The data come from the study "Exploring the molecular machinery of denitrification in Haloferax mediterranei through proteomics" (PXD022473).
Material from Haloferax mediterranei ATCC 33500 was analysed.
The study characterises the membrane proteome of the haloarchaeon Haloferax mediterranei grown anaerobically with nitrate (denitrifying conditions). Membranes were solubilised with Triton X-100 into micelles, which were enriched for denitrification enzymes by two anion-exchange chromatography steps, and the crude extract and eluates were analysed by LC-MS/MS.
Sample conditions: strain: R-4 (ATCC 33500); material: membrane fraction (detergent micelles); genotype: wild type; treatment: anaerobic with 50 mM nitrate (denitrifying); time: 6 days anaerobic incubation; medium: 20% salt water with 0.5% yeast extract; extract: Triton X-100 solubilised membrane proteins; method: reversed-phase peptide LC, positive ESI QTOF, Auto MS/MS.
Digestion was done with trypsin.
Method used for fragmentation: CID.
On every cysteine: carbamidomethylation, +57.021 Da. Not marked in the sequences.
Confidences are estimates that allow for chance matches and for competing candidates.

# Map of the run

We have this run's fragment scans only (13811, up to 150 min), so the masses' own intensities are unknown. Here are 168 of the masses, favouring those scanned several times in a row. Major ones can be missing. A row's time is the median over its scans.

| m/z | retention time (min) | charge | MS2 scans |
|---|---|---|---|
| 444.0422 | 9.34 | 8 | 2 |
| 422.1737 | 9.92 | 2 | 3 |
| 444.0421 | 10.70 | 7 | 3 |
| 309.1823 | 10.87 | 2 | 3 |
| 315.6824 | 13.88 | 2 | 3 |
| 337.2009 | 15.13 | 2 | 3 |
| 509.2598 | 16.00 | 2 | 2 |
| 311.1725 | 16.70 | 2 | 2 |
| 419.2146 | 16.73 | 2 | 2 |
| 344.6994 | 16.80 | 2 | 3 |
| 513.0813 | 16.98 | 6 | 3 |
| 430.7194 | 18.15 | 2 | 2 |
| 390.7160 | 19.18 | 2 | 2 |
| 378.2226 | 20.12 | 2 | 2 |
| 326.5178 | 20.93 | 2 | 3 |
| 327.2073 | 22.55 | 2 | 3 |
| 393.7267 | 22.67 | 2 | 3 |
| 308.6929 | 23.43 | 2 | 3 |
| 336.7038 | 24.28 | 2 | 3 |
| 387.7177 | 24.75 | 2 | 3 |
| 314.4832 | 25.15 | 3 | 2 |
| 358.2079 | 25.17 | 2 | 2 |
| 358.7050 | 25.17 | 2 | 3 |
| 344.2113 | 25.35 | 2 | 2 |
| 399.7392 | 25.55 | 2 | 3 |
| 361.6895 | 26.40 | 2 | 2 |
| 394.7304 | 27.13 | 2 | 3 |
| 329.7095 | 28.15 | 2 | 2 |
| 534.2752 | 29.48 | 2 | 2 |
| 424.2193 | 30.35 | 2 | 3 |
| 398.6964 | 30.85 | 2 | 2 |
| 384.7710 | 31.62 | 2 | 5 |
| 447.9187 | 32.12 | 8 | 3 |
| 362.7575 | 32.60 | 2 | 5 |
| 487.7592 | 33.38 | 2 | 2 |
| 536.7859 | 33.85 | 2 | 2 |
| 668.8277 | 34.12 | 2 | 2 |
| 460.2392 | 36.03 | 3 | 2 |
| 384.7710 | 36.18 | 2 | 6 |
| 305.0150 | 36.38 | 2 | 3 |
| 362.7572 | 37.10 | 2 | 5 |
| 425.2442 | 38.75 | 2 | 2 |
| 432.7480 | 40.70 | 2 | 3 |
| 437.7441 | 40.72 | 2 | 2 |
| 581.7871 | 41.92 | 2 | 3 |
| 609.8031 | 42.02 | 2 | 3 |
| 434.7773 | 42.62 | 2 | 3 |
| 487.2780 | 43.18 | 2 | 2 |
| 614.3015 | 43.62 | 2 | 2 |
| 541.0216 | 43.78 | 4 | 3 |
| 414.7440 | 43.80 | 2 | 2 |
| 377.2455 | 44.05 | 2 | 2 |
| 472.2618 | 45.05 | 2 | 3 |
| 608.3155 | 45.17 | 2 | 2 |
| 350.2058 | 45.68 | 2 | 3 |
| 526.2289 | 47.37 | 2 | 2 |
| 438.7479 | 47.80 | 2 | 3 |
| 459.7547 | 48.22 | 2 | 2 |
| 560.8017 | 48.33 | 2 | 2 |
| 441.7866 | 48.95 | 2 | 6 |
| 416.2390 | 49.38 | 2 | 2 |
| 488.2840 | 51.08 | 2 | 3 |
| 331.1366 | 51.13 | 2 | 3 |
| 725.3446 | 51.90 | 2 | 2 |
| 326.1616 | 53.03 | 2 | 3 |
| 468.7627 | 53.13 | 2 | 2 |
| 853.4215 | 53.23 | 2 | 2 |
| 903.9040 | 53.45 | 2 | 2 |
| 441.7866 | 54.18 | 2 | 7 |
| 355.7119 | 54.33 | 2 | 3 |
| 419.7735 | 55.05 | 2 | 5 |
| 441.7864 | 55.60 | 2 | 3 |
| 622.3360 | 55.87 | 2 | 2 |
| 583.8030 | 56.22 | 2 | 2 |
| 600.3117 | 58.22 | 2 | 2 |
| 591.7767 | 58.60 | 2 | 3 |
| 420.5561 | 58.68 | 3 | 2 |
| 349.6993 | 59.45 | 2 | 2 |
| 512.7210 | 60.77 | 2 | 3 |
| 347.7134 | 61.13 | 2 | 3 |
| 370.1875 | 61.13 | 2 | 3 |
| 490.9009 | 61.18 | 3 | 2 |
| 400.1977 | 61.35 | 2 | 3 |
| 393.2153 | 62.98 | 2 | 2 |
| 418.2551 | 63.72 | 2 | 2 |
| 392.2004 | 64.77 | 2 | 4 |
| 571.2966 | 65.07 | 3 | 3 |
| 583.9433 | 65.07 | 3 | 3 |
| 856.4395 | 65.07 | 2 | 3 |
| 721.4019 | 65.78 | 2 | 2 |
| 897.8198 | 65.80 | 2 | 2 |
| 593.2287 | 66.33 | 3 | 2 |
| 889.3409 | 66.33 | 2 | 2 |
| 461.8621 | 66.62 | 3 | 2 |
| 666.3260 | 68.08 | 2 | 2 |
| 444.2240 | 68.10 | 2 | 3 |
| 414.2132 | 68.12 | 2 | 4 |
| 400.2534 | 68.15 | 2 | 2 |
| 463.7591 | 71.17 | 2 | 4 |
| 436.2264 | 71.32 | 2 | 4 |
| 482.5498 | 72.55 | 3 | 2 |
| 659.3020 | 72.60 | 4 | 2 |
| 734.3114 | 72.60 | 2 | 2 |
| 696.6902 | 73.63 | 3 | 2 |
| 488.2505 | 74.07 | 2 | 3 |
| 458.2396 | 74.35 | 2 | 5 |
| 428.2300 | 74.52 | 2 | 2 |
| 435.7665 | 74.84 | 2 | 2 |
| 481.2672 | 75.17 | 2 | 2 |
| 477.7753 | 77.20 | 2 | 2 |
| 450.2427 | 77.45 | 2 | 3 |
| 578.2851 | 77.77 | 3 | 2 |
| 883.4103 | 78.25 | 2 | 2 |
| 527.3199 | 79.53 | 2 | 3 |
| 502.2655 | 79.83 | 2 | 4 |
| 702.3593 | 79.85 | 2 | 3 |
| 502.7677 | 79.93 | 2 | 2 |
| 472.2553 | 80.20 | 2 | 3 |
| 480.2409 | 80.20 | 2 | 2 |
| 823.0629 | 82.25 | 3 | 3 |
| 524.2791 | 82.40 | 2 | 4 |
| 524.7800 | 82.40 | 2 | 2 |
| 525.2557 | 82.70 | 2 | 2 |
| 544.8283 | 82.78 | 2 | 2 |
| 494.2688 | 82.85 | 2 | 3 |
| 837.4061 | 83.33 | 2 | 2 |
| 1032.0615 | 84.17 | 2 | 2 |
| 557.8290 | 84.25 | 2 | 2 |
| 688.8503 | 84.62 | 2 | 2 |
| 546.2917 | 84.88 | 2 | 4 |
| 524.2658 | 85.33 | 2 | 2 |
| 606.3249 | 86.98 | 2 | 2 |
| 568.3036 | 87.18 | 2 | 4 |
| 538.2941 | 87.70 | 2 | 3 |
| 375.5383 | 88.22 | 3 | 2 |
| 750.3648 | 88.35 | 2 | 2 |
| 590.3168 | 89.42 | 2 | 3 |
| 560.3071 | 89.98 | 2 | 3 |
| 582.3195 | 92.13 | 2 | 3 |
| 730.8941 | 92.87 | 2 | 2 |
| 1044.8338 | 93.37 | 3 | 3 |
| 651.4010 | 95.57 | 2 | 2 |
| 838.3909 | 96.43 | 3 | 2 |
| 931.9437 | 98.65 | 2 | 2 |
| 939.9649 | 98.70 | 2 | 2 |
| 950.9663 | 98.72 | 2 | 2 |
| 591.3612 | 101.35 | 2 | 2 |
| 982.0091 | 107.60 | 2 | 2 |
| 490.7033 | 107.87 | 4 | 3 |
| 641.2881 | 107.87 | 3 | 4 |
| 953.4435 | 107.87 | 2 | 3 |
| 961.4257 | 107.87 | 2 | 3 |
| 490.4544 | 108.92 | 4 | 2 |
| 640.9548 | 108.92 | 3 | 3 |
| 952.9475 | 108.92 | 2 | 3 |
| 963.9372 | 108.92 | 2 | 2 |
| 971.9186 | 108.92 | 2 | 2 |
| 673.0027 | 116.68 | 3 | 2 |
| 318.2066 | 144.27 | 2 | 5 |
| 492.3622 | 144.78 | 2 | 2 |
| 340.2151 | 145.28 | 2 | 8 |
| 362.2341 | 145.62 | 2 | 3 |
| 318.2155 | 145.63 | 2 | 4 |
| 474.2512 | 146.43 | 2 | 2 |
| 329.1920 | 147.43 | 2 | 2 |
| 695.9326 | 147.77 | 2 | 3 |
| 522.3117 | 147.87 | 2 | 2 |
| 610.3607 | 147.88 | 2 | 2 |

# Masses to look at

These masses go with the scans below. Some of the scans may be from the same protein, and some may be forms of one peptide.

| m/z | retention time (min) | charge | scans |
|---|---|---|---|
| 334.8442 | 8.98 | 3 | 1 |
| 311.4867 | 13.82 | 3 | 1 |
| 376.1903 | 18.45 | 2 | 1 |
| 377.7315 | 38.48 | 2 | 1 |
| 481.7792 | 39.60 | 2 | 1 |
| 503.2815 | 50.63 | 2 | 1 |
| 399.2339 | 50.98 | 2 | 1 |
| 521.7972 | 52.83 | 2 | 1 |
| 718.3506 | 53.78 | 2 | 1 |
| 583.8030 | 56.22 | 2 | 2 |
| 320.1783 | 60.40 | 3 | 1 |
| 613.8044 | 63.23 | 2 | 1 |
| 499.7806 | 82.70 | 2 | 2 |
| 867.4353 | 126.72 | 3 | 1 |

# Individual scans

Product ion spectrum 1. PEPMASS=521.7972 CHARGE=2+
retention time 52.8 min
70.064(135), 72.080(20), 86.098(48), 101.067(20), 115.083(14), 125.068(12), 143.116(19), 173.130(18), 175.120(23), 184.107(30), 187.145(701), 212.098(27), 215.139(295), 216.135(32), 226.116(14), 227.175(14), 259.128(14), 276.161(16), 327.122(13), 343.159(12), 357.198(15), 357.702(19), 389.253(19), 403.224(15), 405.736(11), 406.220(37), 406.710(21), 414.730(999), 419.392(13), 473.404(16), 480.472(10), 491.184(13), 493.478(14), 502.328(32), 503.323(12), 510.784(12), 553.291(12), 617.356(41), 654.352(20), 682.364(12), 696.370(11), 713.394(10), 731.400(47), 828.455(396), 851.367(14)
Candidate: TIPNDLLTR
Match probability: 99%
Other candidates: none found
Peaks accounted for: 414.730: y7^2, 187.145: a2, 828.455: y7, 215.139: b2, 70.064: immonium P, 86.098: immonium L/I, 731.400: y6, 617.356: y5, 406.220: y7-NH3^2, 502.328: y4, 175.120: y1, 654.352: b6, 389.253: y3, 276.161: y2, 357.198: y6-H2O^2, 227.175: internal LL, 343.159: internal NDL, 713.394: y6-H2O

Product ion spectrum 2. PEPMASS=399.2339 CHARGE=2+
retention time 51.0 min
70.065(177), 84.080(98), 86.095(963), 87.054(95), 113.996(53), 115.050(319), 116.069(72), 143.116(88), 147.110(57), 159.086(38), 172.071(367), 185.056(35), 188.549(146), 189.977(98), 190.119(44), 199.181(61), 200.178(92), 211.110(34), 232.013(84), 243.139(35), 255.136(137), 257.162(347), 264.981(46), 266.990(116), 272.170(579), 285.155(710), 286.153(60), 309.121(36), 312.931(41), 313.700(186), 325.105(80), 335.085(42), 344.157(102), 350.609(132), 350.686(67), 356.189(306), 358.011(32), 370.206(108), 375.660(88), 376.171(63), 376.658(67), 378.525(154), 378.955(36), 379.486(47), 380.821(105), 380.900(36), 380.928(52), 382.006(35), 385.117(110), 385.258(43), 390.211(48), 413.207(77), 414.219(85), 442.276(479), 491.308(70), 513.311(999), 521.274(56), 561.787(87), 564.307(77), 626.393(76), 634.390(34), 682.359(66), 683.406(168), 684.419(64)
Candidate: (+43.01)-AGLAGIPR
Match probability: 90%
Other candidates: none found
Peaks accounted for: 513.311: y5, 86.095: immonium L/I, 285.155: b3, 272.170: y2, 442.276: y4, 172.071: b2, 257.162: y5^2, 115.050: b1, 356.189: b4, 313.700: y6^2, 70.065: immonium P, 683.406: y7, 87.054: a1, 413.207: b5, 626.393: y6, 385.258: y3

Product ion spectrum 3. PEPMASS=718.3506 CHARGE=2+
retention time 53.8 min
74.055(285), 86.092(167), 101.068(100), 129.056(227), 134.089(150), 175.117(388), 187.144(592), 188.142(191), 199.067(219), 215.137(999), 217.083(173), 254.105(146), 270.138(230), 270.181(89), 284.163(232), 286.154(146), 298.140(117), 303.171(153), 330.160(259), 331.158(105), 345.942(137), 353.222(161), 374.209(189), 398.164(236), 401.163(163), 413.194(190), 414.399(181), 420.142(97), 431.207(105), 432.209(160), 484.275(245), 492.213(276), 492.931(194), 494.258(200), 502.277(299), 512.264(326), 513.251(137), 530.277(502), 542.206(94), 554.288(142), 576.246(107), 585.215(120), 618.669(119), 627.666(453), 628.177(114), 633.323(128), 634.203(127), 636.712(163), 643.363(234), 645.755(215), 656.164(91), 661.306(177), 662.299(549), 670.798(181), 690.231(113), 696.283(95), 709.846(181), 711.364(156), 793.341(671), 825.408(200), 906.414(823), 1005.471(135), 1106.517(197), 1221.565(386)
Candidate: TIDTVLMCQAQR
Match probability: 99%
Other candidates: none found
Peaks accounted for: 215.137: b2, 906.414: y7, 793.341: y6, 187.144: a2, 662.299: y5, 530.277: b5, 175.117: y1, 1221.565: y10, 512.264: b5-H2O, 502.277: y4, 330.160: b3, 643.363: b6, 1106.517: y9, 413.194: b4-H2O, 374.209: y3, 709.846: prec-NH3^2, 303.171: y2, 286.154: y2-NH3, 1005.471: y8, 431.207: b4

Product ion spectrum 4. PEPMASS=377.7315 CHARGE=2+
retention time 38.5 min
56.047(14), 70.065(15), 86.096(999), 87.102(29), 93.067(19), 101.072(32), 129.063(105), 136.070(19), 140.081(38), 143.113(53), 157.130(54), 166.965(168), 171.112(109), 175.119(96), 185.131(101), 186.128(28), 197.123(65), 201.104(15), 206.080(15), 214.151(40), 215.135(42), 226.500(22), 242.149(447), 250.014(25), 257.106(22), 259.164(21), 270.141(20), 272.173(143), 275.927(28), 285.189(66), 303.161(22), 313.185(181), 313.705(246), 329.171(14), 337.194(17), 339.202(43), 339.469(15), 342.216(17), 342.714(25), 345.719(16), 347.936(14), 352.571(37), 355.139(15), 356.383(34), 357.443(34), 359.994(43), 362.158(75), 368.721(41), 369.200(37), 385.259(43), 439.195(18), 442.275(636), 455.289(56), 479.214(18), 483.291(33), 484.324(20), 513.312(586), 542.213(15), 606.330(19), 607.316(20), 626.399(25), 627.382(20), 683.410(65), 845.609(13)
Relative to scan 2, the neutral mass is about 43.00 Da lighter. Shared peaks include scan 2's y2, y3, y4, y5, y6, y6^2 and y7. Shifted by that mass: scan 2's b3 to 242.149, b4 to 313.185.
Candidate: AGLAGIPR
Match probability: 99%
Other candidates: none found
Peaks accounted for: 86.096: immonium L/I, 442.275: y4, 513.312: y5, 242.149: b3, 313.705: y6^2, 313.185: b4, 272.173: y2, 171.112: internal GL, 175.119: y1, 285.189: a4, 683.410: y7, 339.202: internal AGIP, 385.259: y3, 368.721: prec-H2O^2, 214.151: a3, 483.291: b6, 101.072: a2, 626.399: y6, 342.216: y7^2, 70.065: immonium P

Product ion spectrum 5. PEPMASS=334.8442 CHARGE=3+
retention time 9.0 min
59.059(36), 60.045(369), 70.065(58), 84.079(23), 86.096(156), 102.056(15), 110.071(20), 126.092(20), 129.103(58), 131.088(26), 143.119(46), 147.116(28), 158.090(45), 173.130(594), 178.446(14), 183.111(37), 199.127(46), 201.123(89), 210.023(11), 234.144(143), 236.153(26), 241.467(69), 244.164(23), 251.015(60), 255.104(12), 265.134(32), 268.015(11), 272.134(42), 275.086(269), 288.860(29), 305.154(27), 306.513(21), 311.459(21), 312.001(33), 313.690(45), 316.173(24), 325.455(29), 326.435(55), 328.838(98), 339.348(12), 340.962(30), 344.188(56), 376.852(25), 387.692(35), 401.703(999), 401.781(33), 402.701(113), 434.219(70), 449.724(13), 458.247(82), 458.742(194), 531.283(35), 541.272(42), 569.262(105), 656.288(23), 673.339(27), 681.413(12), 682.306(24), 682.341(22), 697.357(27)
Candidate: SLDRPAESK
Match probability: 99%
Other candidates: none found
Peaks accounted for: 401.703: y7^2, 173.130: a2, 60.045: a1, 86.096: immonium L/I, 234.144: y2, 328.838: prec-H2O^3, 201.123: b2, 458.247: y8^2, 434.219: y4, 129.103: y1-H2O, 70.065: immonium P, 344.188: y6^2, 272.134: internal DR, 183.111: b2-H2O, 531.283: y5, 102.056: immonium E

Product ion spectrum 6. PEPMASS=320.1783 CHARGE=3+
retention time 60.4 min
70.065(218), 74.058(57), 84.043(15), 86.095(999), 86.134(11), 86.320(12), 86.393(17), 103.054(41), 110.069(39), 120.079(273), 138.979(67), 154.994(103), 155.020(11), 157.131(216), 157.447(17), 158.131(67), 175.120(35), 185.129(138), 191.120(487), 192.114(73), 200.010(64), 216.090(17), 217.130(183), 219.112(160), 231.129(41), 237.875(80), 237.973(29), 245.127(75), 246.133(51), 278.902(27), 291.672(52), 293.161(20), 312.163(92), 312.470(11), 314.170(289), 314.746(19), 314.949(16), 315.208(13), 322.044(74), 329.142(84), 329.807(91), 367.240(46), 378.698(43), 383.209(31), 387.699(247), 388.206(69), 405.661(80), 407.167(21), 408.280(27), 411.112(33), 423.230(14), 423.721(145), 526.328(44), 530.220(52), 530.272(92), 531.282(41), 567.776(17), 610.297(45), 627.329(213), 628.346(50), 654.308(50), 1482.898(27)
Candidate: LAFPFAHR
Match probability: 95%
Other candidates: none found
Peaks accounted for: 86.095: immonium L/I, 314.170: y5^2, 120.079: immonium F, 387.699: y6^2, 70.065: immonium P, 157.131: a2, 627.329: y5, 219.112: internal AF, 185.129: b2, 245.127: internal FP, 192.114: y3^2, 110.069: immonium H, 175.120: y1, 383.209: y3, 423.230: y7^2

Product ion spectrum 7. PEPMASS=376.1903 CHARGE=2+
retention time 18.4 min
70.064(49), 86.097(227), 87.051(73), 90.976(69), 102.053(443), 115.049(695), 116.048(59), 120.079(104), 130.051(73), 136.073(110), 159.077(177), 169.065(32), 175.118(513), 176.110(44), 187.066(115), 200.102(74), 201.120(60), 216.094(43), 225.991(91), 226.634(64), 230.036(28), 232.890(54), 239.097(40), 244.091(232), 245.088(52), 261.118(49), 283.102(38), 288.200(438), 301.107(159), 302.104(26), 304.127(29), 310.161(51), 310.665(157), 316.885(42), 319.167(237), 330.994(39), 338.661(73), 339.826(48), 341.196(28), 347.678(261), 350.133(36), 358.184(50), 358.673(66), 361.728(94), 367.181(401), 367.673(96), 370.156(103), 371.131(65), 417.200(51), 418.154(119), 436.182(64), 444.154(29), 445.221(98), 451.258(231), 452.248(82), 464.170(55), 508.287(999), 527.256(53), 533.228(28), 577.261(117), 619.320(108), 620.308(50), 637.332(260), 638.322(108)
Candidate: GGEGYLR
Match probability: 99%
Other candidates: none found
Peaks accounted for: 508.287: y4, 115.049: b2, 175.118: y1, 102.053: immonium E, 288.200: y2, 367.181: prec-H2O^2, 347.678: y6^2, 637.332: y5, 319.167: y5^2, 244.091: b3, 451.258: y3, 86.097: immonium L/I, 301.107: b4, 577.261: b6, 136.073: immonium Y, 619.320: y5-H2O, 367.673: prec-NH3^2, 436.182: a5, 464.170: b5, 310.161: y5-H2O^2, 620.308: y5-NH3, 216.094: a3, 283.102: b4-H2O, 350.133: internal EGY

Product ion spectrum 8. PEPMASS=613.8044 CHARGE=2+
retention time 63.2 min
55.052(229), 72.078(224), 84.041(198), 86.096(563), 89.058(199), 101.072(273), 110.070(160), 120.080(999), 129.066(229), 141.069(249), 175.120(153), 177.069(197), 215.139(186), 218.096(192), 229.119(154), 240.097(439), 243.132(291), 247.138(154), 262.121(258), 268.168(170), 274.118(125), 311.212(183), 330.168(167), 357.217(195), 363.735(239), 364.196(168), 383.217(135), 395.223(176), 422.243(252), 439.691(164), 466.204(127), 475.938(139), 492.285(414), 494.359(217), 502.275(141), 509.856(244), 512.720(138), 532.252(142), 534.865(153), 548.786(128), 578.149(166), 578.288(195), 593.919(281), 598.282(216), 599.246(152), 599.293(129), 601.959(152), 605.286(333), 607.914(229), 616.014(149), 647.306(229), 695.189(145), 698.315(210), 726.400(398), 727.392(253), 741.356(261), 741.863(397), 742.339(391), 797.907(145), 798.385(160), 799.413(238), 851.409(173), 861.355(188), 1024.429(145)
Candidate: (-17.03)-QQFNPHGFLR
Match probability: 25%
Other candidates: other [75%]
Peaks accounted for: 120.080: immonium F, 86.096: immonium L/I, 240.097: b2, 492.285: y4, 726.400: y6, 605.286: prec-NH3^2, 101.072: immonium Q, 110.070: immonium H, 175.120: y1

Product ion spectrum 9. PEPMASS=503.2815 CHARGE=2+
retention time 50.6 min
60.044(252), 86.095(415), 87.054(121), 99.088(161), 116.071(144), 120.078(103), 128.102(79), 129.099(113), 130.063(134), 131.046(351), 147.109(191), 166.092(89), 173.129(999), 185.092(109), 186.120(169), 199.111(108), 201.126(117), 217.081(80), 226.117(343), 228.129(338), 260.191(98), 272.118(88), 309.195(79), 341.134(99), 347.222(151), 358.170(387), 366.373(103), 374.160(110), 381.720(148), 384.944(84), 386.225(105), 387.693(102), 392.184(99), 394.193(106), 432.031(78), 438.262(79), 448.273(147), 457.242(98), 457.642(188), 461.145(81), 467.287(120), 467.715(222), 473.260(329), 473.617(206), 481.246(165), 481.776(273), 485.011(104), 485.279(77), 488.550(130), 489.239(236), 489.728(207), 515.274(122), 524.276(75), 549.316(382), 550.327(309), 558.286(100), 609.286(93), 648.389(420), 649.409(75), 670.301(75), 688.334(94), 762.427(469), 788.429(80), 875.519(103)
Candidate: (+43.01)-SLNVTTSIK
Match probability: 90%
Other candidates: none found
Peaks accounted for: 762.427: y7, 648.389: y6, 86.095: immonium L/I, 358.170: b3, 549.316: y5, 131.046: b1, 226.117: b2-H2O, 60.044: immonium S, 347.222: y3, 381.720: y7^2, 448.273: y4, 87.054: immonium N, 875.519: y8, 558.286: b5, 457.242: b4, 438.262: y8^2

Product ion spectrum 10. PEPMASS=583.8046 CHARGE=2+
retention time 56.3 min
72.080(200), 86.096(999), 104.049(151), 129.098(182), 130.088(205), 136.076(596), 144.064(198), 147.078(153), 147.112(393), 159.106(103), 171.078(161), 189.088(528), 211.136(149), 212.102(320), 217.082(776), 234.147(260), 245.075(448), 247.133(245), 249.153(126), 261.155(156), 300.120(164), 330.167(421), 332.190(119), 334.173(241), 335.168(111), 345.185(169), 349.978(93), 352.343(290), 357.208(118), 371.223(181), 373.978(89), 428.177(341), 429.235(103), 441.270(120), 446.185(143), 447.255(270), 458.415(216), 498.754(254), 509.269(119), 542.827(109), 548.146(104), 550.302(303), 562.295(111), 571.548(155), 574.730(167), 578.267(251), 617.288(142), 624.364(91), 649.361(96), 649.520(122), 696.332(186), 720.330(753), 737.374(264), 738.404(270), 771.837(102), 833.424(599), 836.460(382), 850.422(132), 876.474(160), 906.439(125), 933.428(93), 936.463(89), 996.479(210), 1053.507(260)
Candidate: LGYIDELESK
Match probability: 90%
Other candidates: none found
Peaks accounted for: 86.096: immonium L/I, 720.330: y6, 833.424: y7, 136.076: immonium Y, 330.167: internal LES, 147.112: y1, 447.255: b4, 234.147: y2, 1053.507: y9, 498.754: y8^2, 334.173: b3, 996.479: y8, 130.088: y1-NH3, 562.295: b5

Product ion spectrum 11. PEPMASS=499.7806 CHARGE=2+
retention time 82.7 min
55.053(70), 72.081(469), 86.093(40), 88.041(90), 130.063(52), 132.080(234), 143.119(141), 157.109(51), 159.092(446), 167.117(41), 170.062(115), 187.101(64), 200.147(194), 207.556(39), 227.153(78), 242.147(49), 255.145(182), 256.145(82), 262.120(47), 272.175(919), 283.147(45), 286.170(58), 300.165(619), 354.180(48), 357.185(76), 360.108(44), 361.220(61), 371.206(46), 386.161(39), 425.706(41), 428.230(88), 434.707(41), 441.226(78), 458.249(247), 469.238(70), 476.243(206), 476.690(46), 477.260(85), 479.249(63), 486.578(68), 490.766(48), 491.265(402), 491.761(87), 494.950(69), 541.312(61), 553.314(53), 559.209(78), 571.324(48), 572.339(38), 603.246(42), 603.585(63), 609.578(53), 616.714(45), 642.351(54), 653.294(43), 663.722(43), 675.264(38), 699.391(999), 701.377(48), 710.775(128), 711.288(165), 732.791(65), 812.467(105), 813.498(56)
Candidate: WLGALPWR
Match probability: 80%
Other candidates: other [20%]
Peaks accounted for: 699.391: y6, 272.175: a2, 300.165: b2, 159.092: immonium W, 491.265: prec-NH3^2, 458.249: y3, 812.467: y7, 428.230: b4, 441.226: y3-NH3, 541.312: b5, 286.170: y4^2, 157.109: y1-H2O, 242.147: internal LGA, 571.324: y4

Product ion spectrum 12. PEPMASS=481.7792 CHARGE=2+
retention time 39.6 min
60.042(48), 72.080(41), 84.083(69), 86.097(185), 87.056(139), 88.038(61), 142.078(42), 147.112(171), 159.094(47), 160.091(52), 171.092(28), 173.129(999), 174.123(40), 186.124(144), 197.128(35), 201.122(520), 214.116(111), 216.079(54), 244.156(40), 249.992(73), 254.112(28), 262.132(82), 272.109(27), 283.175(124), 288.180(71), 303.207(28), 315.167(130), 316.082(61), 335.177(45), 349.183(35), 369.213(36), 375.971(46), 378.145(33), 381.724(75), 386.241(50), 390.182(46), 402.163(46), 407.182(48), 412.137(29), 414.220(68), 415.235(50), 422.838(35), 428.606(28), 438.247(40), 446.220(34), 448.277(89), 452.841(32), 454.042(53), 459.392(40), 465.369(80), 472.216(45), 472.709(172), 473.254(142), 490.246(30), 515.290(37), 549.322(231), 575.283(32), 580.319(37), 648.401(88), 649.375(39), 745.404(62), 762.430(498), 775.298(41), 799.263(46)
Compared with scan 9, the neutral mass is about 43.00 Da lighter. Recurring here: scan 9's y4, y5, y6, y7 and y7^2. Shifted by that mass: that scan's b3 to 315.167, b5 to 515.290.
Candidate: SLNVTTSIK
Match probability: 98%
Other candidates: none found
Peaks accounted for: 173.129: a2, 201.122: b2, 762.430: y7, 549.322: y5, 86.097: immonium L/I, 147.112: y1, 87.056: immonium N, 315.167: b3, 448.277: y4, 648.401: y6, 381.724: y7^2, 745.404: y7-NH3, 72.080: immonium V, 515.290: b5

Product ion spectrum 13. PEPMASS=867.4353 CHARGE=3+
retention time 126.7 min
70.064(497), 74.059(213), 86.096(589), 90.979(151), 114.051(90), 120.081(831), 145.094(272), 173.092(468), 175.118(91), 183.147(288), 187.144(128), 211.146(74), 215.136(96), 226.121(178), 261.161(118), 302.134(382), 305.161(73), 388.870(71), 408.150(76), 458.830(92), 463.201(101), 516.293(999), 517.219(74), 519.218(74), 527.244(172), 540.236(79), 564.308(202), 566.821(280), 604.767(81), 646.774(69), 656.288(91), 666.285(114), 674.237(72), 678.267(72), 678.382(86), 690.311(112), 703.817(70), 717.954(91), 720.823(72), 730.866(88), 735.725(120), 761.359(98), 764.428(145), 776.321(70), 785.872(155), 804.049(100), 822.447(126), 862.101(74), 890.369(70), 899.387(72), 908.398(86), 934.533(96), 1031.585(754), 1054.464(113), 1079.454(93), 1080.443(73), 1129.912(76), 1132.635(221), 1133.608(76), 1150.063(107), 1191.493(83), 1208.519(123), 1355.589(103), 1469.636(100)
Candidate: TAEPQYQNFEFLTPIGSIFELR
Match probability: 99%
Other candidates: none found
Peaks accounted for: 516.293: y9^2, 120.081: immonium F, 1031.585: y9, 86.096: immonium L/I, 70.064: immonium P, 173.092: b2, 302.134: b3, 566.821: y10^2, 1132.635: y10, 74.059: a1, 564.308: y4, 527.244: b5, 764.428: y6, 187.144: internal LT-CO, 1208.519: b10, 261.161: internal FL, 690.311: b6, 1355.589: b11, 934.533: y8, 215.136: internal LT, 175.118: y1, 1191.493: b10-NH3, 519.218: internal QNFE

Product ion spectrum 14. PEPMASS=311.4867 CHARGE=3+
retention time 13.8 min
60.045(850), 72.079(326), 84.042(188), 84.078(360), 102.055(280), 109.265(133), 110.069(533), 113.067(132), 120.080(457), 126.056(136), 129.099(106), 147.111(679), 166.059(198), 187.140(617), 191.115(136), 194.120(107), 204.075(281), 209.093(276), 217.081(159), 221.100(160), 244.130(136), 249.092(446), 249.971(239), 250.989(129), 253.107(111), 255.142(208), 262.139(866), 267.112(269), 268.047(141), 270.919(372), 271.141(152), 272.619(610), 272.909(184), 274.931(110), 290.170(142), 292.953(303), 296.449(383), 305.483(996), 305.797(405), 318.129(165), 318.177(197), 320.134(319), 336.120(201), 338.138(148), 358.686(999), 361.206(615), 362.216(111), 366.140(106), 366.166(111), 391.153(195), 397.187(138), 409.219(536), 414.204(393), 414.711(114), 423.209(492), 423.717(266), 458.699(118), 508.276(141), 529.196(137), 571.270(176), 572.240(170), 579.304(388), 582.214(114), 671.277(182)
Candidate: SEHAFVDK
Match probability: 99%
Other candidates: none found
Peaks accounted for: 358.686: y6^2, 305.483: prec-H2O^3, 262.139: y2, 60.045: a1, 147.111: y1, 361.206: y3, 110.069: immonium H, 423.209: y7^2, 120.080: immonium F, 414.204: y7-H2O^2, 579.304: y5, 72.079: immonium V, 102.055: immonium E, 318.177: internal AFV, 572.240: b5, 217.081: b2, 508.276: y4, 244.130: y2-H2O

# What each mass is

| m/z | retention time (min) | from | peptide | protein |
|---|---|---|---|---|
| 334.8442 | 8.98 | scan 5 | SLDRPAESK | cbaA |
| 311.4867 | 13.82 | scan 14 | SEHAFVDK | cbaA |
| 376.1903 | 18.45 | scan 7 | GGEGYLR | cbaA |
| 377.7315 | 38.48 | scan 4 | AGLAGIPR | cbaA |
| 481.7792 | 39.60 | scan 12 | SLNVTTSIK | DUF7847 domain-containing protein (I3R6N2) |
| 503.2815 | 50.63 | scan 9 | (+43.01)-SLNVTTSIK | DUF7847 domain-containing protein (I3R6N2) |
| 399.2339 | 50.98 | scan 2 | (+43.01)-AGLAGIPR | cbaA |
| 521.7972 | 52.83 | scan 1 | TIPNDLLTR | DUF7847 domain-containing protein (I3R6N2) |
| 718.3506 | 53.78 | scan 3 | TIDTVLMCQAQR | aniA |
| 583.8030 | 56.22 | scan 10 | LGYIDELESK | DUF354 domain-containing protein (I3R6H6) |
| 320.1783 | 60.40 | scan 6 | LAFPFAHR | DUF354 domain-containing protein (I3R6H6) |
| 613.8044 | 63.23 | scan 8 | (-17.03)-QQFNPHGFLR (only a guess) | aniA, if the peptide is right |
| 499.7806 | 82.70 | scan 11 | WLGALPWR (uncertain) | cbaA, if the peptide is right |
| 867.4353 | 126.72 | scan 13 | TAEPQYQNFEFLTPIGSIFELR | cbaA |

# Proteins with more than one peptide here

- Scans 1, 9 and 12: 2 peptides of DUF7847 domain-containing protein (HFX_2203, I3R6N2). These scans cover residues 2-10 and 100-108 of its 245 residues.
- Scans 2, 4, 5, 7, 13 and 14: 5 peptides of B(O/a)3-type cytochrome-c oxidase subunit 1 (cbaA, I3R353). These scans cover residues 6-13, 89-97, 329-335, 441-448 and 450-471 of its 589 residues. Scan 11 may belong here too.
- Scans 6 and 10: 2 peptides of DUF354 domain-containing protein (HFX_2147, I3R6H6). These scans cover residues 121-128 and 274-283 of its 341 residues.